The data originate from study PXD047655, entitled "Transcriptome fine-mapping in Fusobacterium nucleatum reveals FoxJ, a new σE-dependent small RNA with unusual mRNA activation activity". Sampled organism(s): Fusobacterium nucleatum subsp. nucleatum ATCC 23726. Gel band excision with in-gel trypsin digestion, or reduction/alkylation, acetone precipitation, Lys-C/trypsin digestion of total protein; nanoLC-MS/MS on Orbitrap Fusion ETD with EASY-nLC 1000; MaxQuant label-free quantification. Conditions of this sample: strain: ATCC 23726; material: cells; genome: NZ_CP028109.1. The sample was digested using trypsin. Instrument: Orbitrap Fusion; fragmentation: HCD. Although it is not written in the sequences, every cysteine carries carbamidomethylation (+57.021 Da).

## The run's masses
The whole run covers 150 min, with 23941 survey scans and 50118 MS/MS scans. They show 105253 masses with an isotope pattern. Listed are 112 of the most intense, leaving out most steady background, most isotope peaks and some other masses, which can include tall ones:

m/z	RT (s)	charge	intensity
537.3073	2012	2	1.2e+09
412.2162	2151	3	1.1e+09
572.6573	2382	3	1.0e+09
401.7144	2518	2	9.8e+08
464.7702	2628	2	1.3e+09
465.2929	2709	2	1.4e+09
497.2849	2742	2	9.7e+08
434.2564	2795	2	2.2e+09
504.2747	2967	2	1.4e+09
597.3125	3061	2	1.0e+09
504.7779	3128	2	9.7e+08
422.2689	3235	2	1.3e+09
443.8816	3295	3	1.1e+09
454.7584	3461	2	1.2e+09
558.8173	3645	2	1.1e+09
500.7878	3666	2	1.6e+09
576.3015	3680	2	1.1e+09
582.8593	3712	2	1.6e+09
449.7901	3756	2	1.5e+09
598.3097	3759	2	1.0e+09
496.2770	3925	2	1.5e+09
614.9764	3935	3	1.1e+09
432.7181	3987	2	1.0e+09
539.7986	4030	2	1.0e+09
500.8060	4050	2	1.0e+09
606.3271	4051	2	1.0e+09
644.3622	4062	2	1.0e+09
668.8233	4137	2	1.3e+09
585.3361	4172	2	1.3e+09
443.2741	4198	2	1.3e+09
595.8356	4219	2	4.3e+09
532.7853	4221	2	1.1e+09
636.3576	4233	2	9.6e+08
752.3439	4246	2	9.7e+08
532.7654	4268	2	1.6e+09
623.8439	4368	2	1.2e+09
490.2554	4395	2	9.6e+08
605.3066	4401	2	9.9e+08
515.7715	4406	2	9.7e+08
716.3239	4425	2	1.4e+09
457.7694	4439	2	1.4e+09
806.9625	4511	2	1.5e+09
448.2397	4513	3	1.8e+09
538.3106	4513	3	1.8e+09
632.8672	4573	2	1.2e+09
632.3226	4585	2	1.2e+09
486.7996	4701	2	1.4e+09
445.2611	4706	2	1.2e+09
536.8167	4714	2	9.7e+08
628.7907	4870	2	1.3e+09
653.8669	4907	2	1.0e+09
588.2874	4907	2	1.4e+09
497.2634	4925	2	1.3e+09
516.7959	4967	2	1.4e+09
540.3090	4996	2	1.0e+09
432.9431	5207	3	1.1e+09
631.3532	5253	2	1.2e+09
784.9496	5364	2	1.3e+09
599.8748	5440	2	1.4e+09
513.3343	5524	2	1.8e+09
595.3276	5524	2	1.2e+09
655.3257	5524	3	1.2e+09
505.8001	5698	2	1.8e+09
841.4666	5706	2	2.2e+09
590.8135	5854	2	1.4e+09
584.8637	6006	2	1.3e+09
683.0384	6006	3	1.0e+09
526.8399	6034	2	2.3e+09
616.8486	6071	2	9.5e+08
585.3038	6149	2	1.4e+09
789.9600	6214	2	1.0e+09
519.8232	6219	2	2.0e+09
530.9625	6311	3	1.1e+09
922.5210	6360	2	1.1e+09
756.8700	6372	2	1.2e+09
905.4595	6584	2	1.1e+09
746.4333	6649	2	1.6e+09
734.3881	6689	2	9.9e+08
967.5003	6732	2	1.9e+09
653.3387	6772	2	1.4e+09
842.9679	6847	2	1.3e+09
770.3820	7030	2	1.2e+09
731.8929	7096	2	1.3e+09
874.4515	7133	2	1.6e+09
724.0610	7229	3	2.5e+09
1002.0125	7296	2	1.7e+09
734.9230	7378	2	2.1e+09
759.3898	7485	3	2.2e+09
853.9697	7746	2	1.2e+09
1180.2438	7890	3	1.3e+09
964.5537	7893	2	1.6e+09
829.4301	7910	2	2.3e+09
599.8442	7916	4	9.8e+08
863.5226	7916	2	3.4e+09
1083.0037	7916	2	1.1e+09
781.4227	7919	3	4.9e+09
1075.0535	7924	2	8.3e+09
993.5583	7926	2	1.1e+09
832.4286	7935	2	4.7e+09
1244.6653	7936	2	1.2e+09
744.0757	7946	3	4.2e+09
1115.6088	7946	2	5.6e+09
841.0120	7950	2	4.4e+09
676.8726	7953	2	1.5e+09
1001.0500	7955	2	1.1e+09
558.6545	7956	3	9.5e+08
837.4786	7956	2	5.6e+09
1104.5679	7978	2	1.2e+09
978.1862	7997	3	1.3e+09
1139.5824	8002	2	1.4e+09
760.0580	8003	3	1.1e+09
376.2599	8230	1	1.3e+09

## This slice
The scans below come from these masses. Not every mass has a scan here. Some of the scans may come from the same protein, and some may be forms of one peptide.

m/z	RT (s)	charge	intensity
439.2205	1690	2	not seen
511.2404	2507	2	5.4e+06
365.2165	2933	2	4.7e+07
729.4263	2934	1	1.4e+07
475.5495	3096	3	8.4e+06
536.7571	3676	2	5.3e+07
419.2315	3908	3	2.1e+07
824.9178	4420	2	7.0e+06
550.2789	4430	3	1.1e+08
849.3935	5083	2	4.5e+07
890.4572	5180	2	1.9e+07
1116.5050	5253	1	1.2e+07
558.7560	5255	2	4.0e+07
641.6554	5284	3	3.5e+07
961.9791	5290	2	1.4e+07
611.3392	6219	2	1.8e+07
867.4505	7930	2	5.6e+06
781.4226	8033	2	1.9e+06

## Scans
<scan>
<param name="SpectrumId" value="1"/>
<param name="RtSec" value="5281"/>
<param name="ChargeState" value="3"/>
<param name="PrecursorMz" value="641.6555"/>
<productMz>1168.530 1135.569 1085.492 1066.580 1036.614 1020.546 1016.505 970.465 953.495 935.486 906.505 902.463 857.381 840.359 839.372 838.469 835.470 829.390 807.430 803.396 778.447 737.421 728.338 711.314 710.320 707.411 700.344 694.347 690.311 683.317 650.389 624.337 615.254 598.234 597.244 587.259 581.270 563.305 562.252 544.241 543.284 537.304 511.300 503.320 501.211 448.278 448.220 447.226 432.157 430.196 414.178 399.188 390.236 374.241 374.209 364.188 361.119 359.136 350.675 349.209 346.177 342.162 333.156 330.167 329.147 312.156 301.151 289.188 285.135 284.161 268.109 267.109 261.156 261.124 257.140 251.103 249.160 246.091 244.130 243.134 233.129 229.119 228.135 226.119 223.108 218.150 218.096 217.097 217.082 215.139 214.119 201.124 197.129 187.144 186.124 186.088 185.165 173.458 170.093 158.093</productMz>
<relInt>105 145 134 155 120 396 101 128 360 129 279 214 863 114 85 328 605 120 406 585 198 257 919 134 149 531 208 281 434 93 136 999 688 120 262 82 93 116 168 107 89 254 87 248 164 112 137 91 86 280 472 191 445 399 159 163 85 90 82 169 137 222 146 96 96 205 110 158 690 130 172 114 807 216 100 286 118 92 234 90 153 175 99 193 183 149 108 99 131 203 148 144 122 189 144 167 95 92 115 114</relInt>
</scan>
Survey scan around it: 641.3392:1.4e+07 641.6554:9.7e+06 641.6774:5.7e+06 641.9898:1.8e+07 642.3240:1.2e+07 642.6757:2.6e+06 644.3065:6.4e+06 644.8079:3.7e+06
Peak identities: 261.16 -> y2; 374.24 -> y3; 537.30 -> y4; 624.34 -> y5; 737.42 -> y6; 838.47 -> y7; 953.50 -> y8; 1066.58 -> y9; 285.14 -> b2; 414.18 -> b3; 501.21 -> b4; 615.25 -> b5; 728.34 -> b6; 857.38 -> b7; 970.47 -> b8; 1085.49 -> b9; 244.13 -> y2-NH3; 935.49 -> y8-H2O; 597.24 -> b5-H2O; 710.32 -> b6-H2O; 711.31 -> b6-NH3; 839.37 -> b7-H2O; 840.36 -> b7-NH3; 1168.53 -> b10-H2O; 257.14 -> a2; 587.26 -> a5; 700.34 -> a6; 829.39 -> a7; 187.14 -> TI-CO internal; 197.13 -> TI-H2O internal; 201.12 -> IS internal; 215.14 -> TI internal; 217.08 -> ES internal; 223.11 -> SY-CO internal; 228.14 -> NL internal; 229.12 -> LD internal; 243.13 -> LE internal; 251.10 -> SY internal; 267.11 -> HE internal; 312.16 -> LDT-H2O internal; 330.17 -> LDT internal; 346.18 -> ISY-H2O internal; 364.19 -> ISY internal
Top candidate: FHESNLELDTISYINK, secure, 99%
Protein: Ribonuclease H1 N-terminal domain-containing protein (HMPREF0397_0074, D5RA39)
Probably co-isolated: GKEDPYLVNAGAGFITAAK [z=3] - 186.12 -> b2; 218.15 -> y2; 289.19 -> y3; 390.24 -> y4; 430.20 -> b4; 503.32 -> y5; 650.39 -> y6; 690.31 -> b6; 707.41 -> y7; 778.45 -> y8; 803.40 -> b7; 835.47 -> y9; 902.46 -> b8; 906.51 -> y10; 1016.51 -> b9; 1020.55 -> y11

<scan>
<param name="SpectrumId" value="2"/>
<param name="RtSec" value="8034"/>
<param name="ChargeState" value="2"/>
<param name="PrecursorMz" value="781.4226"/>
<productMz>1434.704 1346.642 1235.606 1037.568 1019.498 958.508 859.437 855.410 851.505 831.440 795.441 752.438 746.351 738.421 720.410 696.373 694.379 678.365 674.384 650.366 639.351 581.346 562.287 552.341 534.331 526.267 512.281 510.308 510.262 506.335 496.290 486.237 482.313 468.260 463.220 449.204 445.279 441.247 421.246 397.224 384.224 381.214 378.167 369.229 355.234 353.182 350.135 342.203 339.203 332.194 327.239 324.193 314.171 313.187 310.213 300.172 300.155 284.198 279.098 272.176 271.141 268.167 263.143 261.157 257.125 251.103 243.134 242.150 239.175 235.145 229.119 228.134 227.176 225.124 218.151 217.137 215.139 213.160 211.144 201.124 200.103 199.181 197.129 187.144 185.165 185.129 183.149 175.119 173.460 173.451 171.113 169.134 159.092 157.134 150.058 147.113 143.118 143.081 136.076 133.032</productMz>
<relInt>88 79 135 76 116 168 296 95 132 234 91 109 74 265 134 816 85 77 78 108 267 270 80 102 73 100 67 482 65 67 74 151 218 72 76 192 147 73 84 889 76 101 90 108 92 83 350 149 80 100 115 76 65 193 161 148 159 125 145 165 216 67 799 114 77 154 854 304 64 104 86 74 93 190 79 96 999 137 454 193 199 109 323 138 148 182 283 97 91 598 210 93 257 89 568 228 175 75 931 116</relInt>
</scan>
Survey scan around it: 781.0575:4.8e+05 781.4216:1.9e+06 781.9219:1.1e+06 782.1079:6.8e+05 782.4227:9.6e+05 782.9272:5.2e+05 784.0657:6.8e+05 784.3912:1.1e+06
Peak identities: no assignments
Top candidate: unassigned

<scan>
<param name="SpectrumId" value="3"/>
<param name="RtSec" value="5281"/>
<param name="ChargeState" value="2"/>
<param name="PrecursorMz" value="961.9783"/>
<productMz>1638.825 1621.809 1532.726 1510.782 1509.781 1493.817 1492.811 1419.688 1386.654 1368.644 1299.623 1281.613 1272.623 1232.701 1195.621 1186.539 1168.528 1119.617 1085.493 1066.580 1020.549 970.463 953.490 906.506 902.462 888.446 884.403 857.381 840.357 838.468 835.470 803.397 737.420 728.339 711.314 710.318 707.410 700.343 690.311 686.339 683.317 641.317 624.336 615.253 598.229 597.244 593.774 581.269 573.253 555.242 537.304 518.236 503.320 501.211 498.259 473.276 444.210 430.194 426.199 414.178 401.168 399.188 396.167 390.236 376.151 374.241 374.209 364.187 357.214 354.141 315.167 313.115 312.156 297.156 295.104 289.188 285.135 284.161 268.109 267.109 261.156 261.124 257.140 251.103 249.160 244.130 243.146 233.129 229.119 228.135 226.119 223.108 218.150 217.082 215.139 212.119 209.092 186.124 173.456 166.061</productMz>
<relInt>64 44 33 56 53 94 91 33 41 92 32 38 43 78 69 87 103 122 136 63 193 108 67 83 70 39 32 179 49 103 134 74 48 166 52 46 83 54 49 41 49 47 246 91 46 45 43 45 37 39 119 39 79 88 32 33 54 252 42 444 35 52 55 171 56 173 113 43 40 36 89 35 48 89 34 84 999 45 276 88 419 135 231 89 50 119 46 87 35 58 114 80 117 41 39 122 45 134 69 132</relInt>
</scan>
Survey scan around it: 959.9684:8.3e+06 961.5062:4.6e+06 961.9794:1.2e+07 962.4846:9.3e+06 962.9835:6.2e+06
The same neutral mass as scan 1, in a different charge state and at about the same time. Shared peaks include scan 1's y2, y3, y4, y5, y6, y7, y8 and y9.
Peak identities: 261.16 -> y2; 374.24 -> y3; 537.30 -> y4; 624.34 -> y5; 737.42 -> y6; 838.47 -> y7; 953.49 -> y8; 1066.58 -> y9; 1195.62 -> y10; 1509.78 -> y13; 1638.83 -> y14; 888.45 -> y15++; 285.14 -> b2; 414.18 -> b3; 501.21 -> b4; 615.25 -> b5; 728.34 -> b6; 857.38 -> b7; 970.46 -> b8; 1085.49 -> b9; 1186.54 -> b10; 593.77 -> b10++; 1299.62 -> b11; 1386.65 -> b12; 243.15 -> y2-H2O; 244.13 -> y2-NH3; 357.21 -> y3-NH3; 1621.81 -> y14-NH3; 396.17 -> b3-H2O; 597.24 -> b5-H2O; 598.23 -> b5-NH3; 711.31 -> b6-NH3; 840.36 -> b7-NH3; 1168.53 -> b10-H2O; 1281.61 -> b11-H2O; 641.32 -> b11-H2O++; 1368.64 -> b12-H2O; 257.14 -> a2; 700.34 -> a6; 215.14 -> TI internal; 217.08 -> ES internal; 223.11 -> SY-CO internal; 228.14 -> NL internal; 229.12 -> LD internal; 251.10 -> SY internal; 267.11 -> HE internal; 354.14 -> HES internal; 364.19 -> ISY internal; 444.21 -> ESNL internal; 1510.78 -> y13 isotope
Top candidate: FHESNLELDTISYINK, secure, 99%
Protein: Ribonuclease H1 N-terminal domain-containing protein (HMPREF0397_0074, D5RA39)
Probably co-isolated: GKEDPYLVNAGAGFITAAK [z=2] - 186.12 -> b2; 218.15 -> y2; 289.19 -> y3; 315.17 -> b3; 390.24 -> y4; 430.19 -> b4; 503.32 -> y5; 690.31 -> b6; 707.41 -> y7; 803.40 -> b7; 835.47 -> y9; 902.46 -> b8; 906.51 -> y10; 1020.55 -> y11; 1119.62 -> y12; 1232.70 -> y13; 1272.62 -> b13; 1419.69 -> b14; 1492.81 -> y15

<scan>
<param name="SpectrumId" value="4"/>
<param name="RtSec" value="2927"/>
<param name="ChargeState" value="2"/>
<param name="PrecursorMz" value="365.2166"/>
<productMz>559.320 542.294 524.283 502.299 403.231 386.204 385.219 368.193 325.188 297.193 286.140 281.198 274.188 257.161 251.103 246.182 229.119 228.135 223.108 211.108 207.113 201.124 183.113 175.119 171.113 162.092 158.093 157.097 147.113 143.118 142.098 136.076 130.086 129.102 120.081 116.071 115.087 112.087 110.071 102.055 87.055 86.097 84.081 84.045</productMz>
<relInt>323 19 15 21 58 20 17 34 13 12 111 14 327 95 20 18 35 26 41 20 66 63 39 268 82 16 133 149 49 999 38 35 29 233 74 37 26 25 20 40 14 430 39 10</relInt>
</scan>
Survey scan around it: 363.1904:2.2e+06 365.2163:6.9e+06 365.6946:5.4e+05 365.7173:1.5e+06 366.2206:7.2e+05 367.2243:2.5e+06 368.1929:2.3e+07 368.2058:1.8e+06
Peak identities: 175.12 -> y1; 274.19 -> y2; 403.23 -> y3; 502.30 -> y4; 559.32 -> y5; 171.11 -> b2; 228.14 -> b3; 158.09 -> y1-NH3; 257.16 -> y2-NH3; 385.22 -> y3-H2O; 386.20 -> y3-NH3; 542.29 -> y5-NH3; 143.12 -> a2; 129.10 -> GV-CO internal; 157.10 -> GV internal; 201.12 -> VE-CO internal; 211.11 -> VE-H2O internal; 229.12 -> VE internal; 286.14 -> GVE internal; 84.05 -> immonium E-H2O; 86.10 -> immonium L/I; 102.06 -> immonium E; 112.09 -> immonium R-NH3
Top candidate: GIGVEVR, secure, 99%
Protein: Ribonuclease H1 N-terminal domain-containing protein (HMPREF0397_0074, D5RA39)

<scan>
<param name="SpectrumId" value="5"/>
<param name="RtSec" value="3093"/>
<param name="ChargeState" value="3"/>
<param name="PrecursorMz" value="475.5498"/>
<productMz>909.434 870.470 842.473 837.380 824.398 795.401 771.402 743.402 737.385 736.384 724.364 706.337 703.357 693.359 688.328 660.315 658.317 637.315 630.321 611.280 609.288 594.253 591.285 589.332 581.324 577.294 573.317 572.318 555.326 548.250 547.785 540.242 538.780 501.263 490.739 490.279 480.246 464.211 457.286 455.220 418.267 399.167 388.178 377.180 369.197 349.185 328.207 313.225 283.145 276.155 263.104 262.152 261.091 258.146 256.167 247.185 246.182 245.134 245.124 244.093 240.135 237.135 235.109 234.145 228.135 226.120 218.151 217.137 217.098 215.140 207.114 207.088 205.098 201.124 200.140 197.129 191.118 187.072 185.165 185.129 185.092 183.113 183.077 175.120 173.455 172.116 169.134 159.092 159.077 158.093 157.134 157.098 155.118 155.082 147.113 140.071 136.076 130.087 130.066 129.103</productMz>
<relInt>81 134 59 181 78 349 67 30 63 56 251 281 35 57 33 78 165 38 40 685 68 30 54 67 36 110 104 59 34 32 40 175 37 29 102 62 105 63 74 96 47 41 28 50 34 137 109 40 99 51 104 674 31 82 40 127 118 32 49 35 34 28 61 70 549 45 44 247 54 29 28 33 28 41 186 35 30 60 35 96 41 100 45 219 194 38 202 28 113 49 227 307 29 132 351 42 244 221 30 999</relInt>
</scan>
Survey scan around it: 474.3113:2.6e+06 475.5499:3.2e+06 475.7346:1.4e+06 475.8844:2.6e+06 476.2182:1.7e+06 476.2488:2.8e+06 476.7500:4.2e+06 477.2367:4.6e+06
Peak identities: 147.11 -> y1; 693.36 -> y6; 187.07 -> b2; 244.09 -> b3; 129.10 -> y1-H2O; 130.09 -> y1-NH3; 611.28 -> y12-NH3++; 159.08 -> a2
Top candidate: ADGENSSAFGVENK, favoured, 70% / ADGENSSAFGVNEK, outside chance, 20%
Protein: Hep/Hag repeat protein (HMPREF0397_1721, D5RET6), if the peptide is right
Probably co-isolated: GVAIAYDSR [z=2] - 157.10 -> b2; 175.12 -> y1; 228.14 -> b3; 262.15 -> y2; 377.18 -> y3; 540.24 -> y4; 724.36 -> y6; 795.40 -> y7

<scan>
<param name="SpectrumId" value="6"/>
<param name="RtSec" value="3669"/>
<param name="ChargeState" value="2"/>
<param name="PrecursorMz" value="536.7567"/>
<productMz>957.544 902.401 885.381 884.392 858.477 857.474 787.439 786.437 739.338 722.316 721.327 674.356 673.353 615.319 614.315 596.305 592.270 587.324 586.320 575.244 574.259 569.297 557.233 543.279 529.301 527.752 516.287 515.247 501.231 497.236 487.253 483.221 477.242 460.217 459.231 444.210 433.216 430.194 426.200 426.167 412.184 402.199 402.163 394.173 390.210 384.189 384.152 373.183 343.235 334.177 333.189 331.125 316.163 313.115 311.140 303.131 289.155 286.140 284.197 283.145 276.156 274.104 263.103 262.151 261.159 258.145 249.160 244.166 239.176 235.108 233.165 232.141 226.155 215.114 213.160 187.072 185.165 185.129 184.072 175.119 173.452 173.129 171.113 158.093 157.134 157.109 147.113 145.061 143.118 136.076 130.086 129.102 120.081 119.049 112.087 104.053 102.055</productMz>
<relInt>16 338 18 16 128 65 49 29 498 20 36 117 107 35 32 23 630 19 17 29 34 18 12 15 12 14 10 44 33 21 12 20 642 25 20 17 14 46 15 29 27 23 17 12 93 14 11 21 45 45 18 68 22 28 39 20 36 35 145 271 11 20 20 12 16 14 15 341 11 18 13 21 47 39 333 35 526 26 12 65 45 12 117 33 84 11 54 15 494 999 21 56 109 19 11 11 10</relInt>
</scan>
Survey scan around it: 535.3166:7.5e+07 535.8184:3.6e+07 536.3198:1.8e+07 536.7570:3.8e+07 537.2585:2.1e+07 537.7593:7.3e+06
Peak identities: 175.12 -> y1; 232.14 -> y2; 333.19 -> y3; 390.21 -> y4; 477.24 -> y5; 592.27 -> y6; 739.34 -> y7; 902.40 -> y8; 171.11 -> b2; 334.18 -> b3; 157.11 -> y1-H2O; 158.09 -> y1-NH3; 215.11 -> y2-NH3; 373.18 -> y4-NH3; 459.23 -> y5-H2O; 460.22 -> y5-NH3; 574.26 -> y6-H2O; 575.24 -> y6-NH3; 721.33 -> y7-H2O; 884.39 -> y8-H2O; 885.38 -> y8-NH3; 316.16 -> b3-H2O; 722.32 -> b7-H2O; 143.12 -> a2; 527.75 -> parent-H2O++; 145.06 -> SG internal; 235.11 -> FD-CO internal; 263.10 -> FD internal; 283.15 -> YF-CO internal; 303.13 -> SGTG internal; 311.14 -> YF internal; 426.17 -> YFD internal; 112.09 -> immonium R-NH3; 120.08 -> immonium F; 136.08 -> immonium Y
Top candidate: GIYFDSGTGR, secure, 99%
Protein: Ribonuclease H1 N-terminal domain-containing protein (HMPREF0397_0074, D5RA39)
Probably co-isolated: IVAIGSGEVPK [z=2] - 147.11 -> y1; 213.16 -> b2; 244.17 -> y2; 284.20 -> b3; 343.24 -> y3; 529.30 -> y5; 673.35 -> y7; 786.44 -> y8; 857.47 -> y9

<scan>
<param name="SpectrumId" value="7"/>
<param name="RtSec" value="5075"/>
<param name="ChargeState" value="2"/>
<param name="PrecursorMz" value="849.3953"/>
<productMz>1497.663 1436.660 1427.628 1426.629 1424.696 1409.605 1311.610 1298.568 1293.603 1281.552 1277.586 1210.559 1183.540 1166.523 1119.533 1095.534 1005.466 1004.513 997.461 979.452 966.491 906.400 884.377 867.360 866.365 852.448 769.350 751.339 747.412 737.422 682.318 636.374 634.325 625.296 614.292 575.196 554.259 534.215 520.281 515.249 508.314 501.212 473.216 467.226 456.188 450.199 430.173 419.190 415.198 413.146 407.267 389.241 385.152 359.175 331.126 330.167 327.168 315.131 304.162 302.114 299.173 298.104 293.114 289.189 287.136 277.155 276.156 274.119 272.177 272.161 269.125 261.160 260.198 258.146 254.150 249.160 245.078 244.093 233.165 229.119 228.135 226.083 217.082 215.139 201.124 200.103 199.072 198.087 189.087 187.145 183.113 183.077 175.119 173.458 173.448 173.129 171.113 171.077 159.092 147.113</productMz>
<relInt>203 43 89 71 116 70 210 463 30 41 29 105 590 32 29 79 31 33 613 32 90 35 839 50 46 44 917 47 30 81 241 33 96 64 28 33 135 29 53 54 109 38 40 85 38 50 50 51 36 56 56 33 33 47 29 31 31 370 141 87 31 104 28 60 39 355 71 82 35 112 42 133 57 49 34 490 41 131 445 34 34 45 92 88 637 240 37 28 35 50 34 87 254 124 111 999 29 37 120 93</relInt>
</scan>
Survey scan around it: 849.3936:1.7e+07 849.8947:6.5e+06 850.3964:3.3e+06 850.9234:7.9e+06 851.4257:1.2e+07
Peak identities: 175.12 -> y1; 304.16 -> y2; 467.23 -> y3; 554.26 -> y4; 625.30 -> y5; 682.32 -> y6; 769.35 -> y7; 884.38 -> y8; 997.46 -> y9; 1183.54 -> y10; 1298.57 -> y11; 1426.63 -> y12; 1497.66 -> y13; 201.12 -> b2; 272.16 -> b3; 515.25 -> b5; 287.14 -> y2-NH3; 450.20 -> y3-NH3; 751.34 -> y7-H2O; 866.37 -> y8-H2O; 979.45 -> y9-H2O; 1166.52 -> y10-NH3; 1281.55 -> y11-NH3; 1409.61 -> y12-NH3; 183.11 -> b2-H2O; 254.15 -> b3-H2O; 173.13 -> a2; 171.11 -> VA internal; 200.10 -> AQ internal; 229.12 -> LD internal; 244.09 -> QD internal; 274.12 -> DW-CO internal; 293.11 -> YE internal; 299.17 -> VAQ internal; 302.11 -> DW internal; 315.13 -> AQD internal; 331.13 -> DSGA internal; 415.20 -> DWL internal; 430.17 -> QDW internal; 501.21 -> AQDW internal; 159.09 -> immonium W; 1427.63 -> y12 isotope
Top candidate: TVAQDWLDSGASYER, secure, 99%
Protein: Ribonuclease H1 N-terminal domain-containing protein (HMPREF0397_0074, D5RA39)
Probably co-isolated: FITDTDEQINMIEK [z=2] - 147.11 -> y1; 261.16 -> b2; 276.16 -> y2; 389.24 -> y3; 520.28 -> y4; 634.33 -> y5; 747.41 -> y6; 1004.51 -> y8; 1119.53 -> y9; 1436.66 -> y12

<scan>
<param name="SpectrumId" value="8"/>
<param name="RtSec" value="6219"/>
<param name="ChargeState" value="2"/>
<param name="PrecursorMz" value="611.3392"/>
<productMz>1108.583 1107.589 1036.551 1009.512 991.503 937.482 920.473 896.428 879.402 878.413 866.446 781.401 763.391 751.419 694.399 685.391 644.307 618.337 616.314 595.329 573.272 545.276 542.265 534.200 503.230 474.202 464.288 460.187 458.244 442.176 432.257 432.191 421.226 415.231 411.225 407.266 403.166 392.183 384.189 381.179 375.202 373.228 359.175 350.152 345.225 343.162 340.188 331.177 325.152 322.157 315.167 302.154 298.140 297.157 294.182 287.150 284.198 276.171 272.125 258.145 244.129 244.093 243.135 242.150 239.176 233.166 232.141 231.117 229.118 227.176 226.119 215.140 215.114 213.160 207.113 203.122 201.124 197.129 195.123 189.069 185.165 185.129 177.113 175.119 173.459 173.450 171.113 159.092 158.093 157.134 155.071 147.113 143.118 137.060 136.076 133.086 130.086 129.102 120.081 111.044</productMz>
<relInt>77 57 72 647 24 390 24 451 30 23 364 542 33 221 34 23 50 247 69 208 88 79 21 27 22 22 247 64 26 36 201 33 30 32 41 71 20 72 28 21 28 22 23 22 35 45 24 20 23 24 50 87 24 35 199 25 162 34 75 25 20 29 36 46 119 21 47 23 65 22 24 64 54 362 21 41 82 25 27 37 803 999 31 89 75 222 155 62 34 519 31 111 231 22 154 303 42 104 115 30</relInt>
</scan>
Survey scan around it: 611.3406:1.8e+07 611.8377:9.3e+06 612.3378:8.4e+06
Peak identities: 175.12 -> y1; 232.14 -> y2; 345.23 -> y3; 432.26 -> y4; 618.34 -> y5; 781.40 -> y6; 896.43 -> y7; 1009.51 -> y8; 1108.58 -> y9; 213.16 -> b2; 158.09 -> y1-NH3; 215.11 -> y2-NH3; 415.23 -> y4-NH3; 763.39 -> y6-H2O; 878.41 -> y7-H2O; 879.40 -> y7-NH3; 991.50 -> y8-H2O; 185.17 -> a2; 258.15 -> SLG internal; 392.18 -> IDY internal; 136.08 -> immonium Y; 159.09 -> immonium W
Top candidate: LVIDYWSLGR, probable, 90%
Protein: Ribonuclease H1 N-terminal domain-containing protein (HMPREF0397_0074, D5RA39)

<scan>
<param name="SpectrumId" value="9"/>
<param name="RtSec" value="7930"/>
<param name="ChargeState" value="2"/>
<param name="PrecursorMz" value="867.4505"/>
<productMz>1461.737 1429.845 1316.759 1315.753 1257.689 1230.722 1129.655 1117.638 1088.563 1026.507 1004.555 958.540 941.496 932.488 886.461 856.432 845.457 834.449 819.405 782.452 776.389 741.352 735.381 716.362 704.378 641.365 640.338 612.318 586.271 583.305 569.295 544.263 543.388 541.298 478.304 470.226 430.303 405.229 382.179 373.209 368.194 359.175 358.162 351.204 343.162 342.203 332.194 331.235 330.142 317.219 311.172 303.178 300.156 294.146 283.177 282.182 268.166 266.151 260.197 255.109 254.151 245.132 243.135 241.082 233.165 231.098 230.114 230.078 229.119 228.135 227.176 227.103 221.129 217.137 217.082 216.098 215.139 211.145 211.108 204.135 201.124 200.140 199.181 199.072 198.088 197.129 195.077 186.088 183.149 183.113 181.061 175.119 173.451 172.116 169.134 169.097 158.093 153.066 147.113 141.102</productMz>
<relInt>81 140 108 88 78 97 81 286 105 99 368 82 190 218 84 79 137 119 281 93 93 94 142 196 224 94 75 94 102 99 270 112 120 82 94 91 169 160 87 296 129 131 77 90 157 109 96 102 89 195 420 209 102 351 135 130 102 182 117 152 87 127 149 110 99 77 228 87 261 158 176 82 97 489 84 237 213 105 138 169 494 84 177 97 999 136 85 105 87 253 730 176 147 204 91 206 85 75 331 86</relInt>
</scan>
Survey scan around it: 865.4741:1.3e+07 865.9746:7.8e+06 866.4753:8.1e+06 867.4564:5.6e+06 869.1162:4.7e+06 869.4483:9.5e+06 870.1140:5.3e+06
Peak identities: 147.11 -> y1; 260.20 -> y2; 331.24 -> y3; 478.30 -> y4; 641.37 -> y5; 845.46 -> y7; 958.54 -> y8; 1257.69 -> y11; 216.10 -> b2; 330.14 -> b3; 198.09 -> b2-H2O; 199.07 -> b2-NH3
Top candidate: TNNFGELIGFYFALK, secure, 99%
Protein: Ribonuclease H1 N-terminal domain-containing protein (HMPREF0397_0074, D5RA39)

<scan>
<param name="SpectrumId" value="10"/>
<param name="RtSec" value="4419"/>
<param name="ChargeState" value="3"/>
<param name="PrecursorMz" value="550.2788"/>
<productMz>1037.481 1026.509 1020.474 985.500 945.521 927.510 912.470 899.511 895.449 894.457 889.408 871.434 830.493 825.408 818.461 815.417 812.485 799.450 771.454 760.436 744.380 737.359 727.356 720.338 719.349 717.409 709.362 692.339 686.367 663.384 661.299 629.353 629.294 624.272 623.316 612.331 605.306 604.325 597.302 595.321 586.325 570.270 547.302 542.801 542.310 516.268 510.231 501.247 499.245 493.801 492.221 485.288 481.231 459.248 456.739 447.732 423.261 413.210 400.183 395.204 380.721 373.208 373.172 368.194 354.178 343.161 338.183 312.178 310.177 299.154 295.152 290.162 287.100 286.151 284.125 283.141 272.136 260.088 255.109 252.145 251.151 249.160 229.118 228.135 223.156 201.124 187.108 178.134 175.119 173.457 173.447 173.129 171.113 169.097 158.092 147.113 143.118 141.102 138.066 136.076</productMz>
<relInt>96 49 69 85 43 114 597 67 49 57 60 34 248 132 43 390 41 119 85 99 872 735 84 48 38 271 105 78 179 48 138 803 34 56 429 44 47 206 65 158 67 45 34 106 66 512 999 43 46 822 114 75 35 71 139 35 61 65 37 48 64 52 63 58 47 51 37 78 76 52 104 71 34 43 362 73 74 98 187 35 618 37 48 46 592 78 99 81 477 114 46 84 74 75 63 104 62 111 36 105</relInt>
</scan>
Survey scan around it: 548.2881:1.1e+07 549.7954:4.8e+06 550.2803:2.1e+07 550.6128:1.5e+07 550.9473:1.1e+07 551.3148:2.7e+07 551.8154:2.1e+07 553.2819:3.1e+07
Peak identities: 175.12 -> y1; 312.18 -> y2; 459.25 -> y3; 516.27 -> y4; 629.35 -> y5; 744.38 -> y6; 815.42 -> y7; 912.47 -> y8; 456.74 -> y8++; 1026.51 -> y9; 251.15 -> b2; 338.18 -> b3; 395.20 -> b4; 510.23 -> b5; 623.32 -> b6; 737.36 -> b7; 1020.47 -> b10; 158.09 -> y1-NH3; 295.15 -> y2-NH3; 499.25 -> y4-NH3; 612.33 -> y5-NH3; 727.36 -> y6-NH3; 894.46 -> y8-H2O; 895.45 -> y8-NH3; 447.73 -> y8-H2O++; 492.22 -> b5-H2O; 605.31 -> b6-H2O; 719.35 -> b7-H2O; 720.34 -> b7-NH3; 223.16 -> a2; 595.32 -> a6; 709.36 -> a7; 141.10 -> PA-CO internal; 169.10 -> PA internal; 173.13 -> IS-CO internal; 201.12 -> IS internal; 228.14 -> IN internal; 229.12 -> DI internal; 260.09 -> SGD internal; 283.14 -> NPA internal; 284.13 -> PAD internal; 343.16 -> DIN internal; 373.17 -> ISGD internal
Top candidate: HISGDINPADLGFHR, secure, 99%
Protein: Ribonuclease H1 N-terminal domain-containing protein (HMPREF0397_0074, D5RA39)
Probably co-isolated: LGNDLYLYK [z=2] - 147.11 -> y1; 171.11 -> b2; 310.18 -> y2; 400.18 -> b4; 423.26 -> y3; 586.33 -> y4; 985.50 -> y8

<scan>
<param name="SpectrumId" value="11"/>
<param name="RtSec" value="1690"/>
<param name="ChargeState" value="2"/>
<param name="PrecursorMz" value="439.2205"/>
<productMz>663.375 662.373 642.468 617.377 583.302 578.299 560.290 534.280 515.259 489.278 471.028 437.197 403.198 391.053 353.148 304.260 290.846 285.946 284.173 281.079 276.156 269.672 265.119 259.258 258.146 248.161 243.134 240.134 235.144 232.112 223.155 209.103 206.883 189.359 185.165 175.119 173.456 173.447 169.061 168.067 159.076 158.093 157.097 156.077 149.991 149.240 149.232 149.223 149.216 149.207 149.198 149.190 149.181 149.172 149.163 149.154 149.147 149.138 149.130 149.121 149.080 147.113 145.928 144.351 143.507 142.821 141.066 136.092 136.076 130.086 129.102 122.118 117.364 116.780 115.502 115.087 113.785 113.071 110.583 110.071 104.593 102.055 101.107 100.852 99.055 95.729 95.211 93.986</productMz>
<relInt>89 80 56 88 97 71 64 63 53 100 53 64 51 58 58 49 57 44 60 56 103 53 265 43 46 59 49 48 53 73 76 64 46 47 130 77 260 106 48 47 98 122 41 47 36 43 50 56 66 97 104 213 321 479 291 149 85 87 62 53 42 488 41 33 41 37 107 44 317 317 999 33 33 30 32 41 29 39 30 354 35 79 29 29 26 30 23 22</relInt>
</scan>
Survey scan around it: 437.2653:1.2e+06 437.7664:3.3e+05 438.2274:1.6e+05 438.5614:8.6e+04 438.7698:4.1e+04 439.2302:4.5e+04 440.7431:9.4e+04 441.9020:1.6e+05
Peak identities: no assignments
Top candidate: none found

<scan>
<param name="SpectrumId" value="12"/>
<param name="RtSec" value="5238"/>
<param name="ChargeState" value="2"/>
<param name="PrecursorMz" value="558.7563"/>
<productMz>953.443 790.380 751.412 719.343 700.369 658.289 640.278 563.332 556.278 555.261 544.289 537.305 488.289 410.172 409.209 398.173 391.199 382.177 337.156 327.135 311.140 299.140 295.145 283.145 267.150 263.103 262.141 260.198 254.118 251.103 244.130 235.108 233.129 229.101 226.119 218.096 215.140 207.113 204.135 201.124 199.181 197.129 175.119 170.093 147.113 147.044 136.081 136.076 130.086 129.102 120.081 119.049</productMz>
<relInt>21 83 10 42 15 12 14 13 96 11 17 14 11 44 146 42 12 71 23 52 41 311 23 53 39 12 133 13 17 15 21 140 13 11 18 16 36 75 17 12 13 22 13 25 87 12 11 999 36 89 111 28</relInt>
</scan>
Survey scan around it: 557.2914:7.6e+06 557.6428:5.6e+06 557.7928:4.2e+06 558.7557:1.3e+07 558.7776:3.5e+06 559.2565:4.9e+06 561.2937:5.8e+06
Peak identities: 147.11 -> y1; 262.14 -> y2; 409.21 -> y3; 556.28 -> y4; 719.34 -> y5; 790.38 -> y6; 953.44 -> y7; 327.14 -> b2; 398.17 -> b3; 129.10 -> y1-H2O; 130.09 -> y1-NH3; 244.13 -> y2-H2O; 391.20 -> y3-H2O; 299.14 -> a2; 207.11 -> YA-CO internal; 235.11 -> YA internal; 263.10 -> FD internal; 267.15 -> FF-CO internal; 283.15 -> YF-CO internal; 295.15 -> FF internal; 311.14 -> YF internal; 382.18 -> AYF internal; 410.17 -> FFD internal; 120.08 -> immonium F; 136.08 -> immonium Y
Top candidate: YYAYFFDK, secure, 99%
Protein: Ribonuclease H1 N-terminal domain-containing protein (HMPREF0397_0074, D5RA39)

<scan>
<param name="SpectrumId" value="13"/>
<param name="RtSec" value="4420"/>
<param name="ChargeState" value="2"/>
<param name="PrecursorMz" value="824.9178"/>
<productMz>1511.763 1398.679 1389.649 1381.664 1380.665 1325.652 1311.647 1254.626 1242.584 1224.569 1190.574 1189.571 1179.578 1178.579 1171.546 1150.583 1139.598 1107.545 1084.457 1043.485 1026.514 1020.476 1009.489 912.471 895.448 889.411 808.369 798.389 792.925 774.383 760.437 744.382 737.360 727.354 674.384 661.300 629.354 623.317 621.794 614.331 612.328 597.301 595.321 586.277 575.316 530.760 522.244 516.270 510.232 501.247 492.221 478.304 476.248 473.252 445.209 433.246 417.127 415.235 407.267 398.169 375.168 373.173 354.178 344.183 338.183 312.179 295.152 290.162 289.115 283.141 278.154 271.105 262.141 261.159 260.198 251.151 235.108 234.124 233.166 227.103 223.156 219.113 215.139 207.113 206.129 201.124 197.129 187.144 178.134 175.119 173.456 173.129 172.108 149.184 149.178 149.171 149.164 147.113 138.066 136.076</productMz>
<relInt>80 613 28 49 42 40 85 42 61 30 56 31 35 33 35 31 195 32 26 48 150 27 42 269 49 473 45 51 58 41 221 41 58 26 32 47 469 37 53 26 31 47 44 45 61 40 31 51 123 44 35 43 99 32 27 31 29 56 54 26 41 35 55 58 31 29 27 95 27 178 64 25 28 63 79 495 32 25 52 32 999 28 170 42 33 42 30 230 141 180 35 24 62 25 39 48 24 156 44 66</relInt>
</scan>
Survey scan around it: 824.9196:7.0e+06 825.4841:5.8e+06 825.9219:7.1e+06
Same neutral mass as scan 10, at another charge and at about the same time. Shared peaks include that scan's b10, y1, y2, y4, y5, y6, y8 and y9.
Peak identities: 175.12 -> y1; 312.18 -> y2; 516.27 -> y4; 629.35 -> y5; 744.38 -> y6; 912.47 -> y8; 1026.51 -> y9; 1139.60 -> y10; 1254.63 -> y11; 1311.65 -> y12; 1398.68 -> y13; 1511.76 -> y14; 251.15 -> b2; 338.18 -> b3; 510.23 -> b5; 623.32 -> b6; 737.36 -> b7; 1020.48 -> b10; 1190.57 -> b12; 295.15 -> y2-NH3; 612.33 -> y5-NH3; 727.35 -> y6-NH3; 798.39 -> y7-NH3; 895.45 -> y8-NH3; 1009.49 -> y9-NH3; 1380.67 -> y13-H2O; 1381.66 -> y13-NH3; 492.22 -> b5-H2O; 223.16 -> a2; 595.32 -> a6; 173.13 -> IS-CO internal; 201.12 -> IS internal; 283.14 -> NPA internal; 373.17 -> ISGD internal; 398.17 -> NPAD internal
Top candidate: HISGDINPADLGFHR, secure, 99%
Protein: Ribonuclease H1 N-terminal domain-containing protein (HMPREF0397_0074, D5RA39)
Probably co-isolated: TIEIDGEDVVVSQGGK [z=2] - 147.11 -> y1; 215.14 -> b2; 261.16 -> y3; 344.18 -> b3; 476.25 -> y5; 575.32 -> y6; 674.38 -> y7; 1189.57 -> y12

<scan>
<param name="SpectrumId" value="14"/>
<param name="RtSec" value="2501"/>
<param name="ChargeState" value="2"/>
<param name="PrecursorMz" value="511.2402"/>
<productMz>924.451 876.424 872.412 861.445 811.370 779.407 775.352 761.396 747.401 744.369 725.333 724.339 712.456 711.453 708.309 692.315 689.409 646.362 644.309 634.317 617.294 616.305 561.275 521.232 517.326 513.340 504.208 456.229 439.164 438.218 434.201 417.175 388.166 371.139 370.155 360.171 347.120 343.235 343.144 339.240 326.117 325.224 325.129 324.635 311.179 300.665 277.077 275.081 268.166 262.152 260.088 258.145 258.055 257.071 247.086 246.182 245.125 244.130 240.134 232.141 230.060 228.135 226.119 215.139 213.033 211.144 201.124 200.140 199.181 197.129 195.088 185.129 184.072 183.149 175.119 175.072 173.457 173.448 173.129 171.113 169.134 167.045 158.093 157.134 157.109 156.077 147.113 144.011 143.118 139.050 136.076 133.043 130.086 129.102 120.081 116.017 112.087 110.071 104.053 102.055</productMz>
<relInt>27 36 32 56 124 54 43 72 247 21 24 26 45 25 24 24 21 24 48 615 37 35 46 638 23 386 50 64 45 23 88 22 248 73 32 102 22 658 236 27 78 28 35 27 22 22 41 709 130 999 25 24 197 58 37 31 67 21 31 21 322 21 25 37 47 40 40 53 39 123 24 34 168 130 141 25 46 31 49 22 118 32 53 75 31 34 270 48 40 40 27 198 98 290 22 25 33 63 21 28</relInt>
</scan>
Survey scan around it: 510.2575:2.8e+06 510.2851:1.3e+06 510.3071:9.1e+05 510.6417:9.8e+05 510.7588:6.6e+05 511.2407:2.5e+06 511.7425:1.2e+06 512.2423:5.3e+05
Peak identities: 175.12 -> y1; 262.15 -> y2; 434.20 -> y4; 521.23 -> y5; 634.32 -> y6; 747.40 -> y7; 861.45 -> y8; 275.08 -> b2; 388.17 -> b3; 157.11 -> y1-H2O; 158.09 -> y1-NH3; 245.13 -> y2-NH3; 417.18 -> y4-NH3; 504.21 -> y5-NH3; 616.31 -> y6-H2O; 617.29 -> y6-NH3; 257.07 -> b2-H2O; 258.06 -> b2-NH3; 370.16 -> b3-H2O; 371.14 -> b3-NH3; 133.04 -> a1; 247.09 -> a2; 360.17 -> a3; 173.13 -> IS-CO internal; 200.14 -> NI-CO internal; 201.12 -> IS internal; 228.14 -> NI internal; 240.13 -> ISG-H2O internal; 258.15 -> ISG internal; 260.09 -> SGD internal; 347.12 -> SGDS internal; 112.09 -> immonium R-NH3
Top candidate: CNIISGDSR, secure, 99%
Protein: Ribonuclease H1 N-terminal domain-containing protein (HMPREF0397_0074, D5RA39)

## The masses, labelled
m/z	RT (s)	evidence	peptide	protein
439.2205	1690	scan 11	unassigned	-
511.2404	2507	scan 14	CNIISGDSR	Ribonuclease H1 N-terminal domain-containing protein (D5RA39)
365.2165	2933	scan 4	GIGVEVR	Ribonuclease H1 N-terminal domain-containing protein (D5RA39)
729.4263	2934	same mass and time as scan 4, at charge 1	GIGVEVR	Ribonuclease H1 N-terminal domain-containing protein (D5RA39)
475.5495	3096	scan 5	ADGENSSAFGVENK (uncertain)	Hep/Hag repeat protein (D5RET6), if the peptide is right
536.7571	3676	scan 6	GIYFDSGTGR	Ribonuclease H1 N-terminal domain-containing protein (D5RA39)
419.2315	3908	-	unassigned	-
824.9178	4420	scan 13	HISGDINPADLGFHR	Ribonuclease H1 N-terminal domain-containing protein (D5RA39)
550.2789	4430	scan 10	HISGDINPADLGFHR	Ribonuclease H1 N-terminal domain-containing protein (D5RA39)
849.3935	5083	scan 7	TVAQDWLDSGASYER	Ribonuclease H1 N-terminal domain-containing protein (D5RA39)
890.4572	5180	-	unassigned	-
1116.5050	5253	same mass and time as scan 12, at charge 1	YYAYFFDK	Ribonuclease H1 N-terminal domain-containing protein (D5RA39)
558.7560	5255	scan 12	YYAYFFDK	Ribonuclease H1 N-terminal domain-containing protein (D5RA39)
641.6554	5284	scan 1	FHESNLELDTISYINK	Ribonuclease H1 N-terminal domain-containing protein (D5RA39)
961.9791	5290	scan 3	FHESNLELDTISYINK	Ribonuclease H1 N-terminal domain-containing protein (D5RA39)
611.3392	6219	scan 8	LVIDYWSLGR	Ribonuclease H1 N-terminal domain-containing protein (D5RA39)
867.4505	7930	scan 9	TNNFGELIGFYFALK	Ribonuclease H1 N-terminal domain-containing protein (D5RA39)
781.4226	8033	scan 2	unassigned	-

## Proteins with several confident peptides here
- Scans 1, 3, 4, 6, 7, 8, 9, 10, 12, 13 and 14: 9 peptides of Ribonuclease H1 N-terminal domain-containing protein (HMPREF0397_0074, D5RA39). These scans cover residues 6-13, 43-57, 72-88, 130-144, 151-185 and 202-216 of its 216 residues.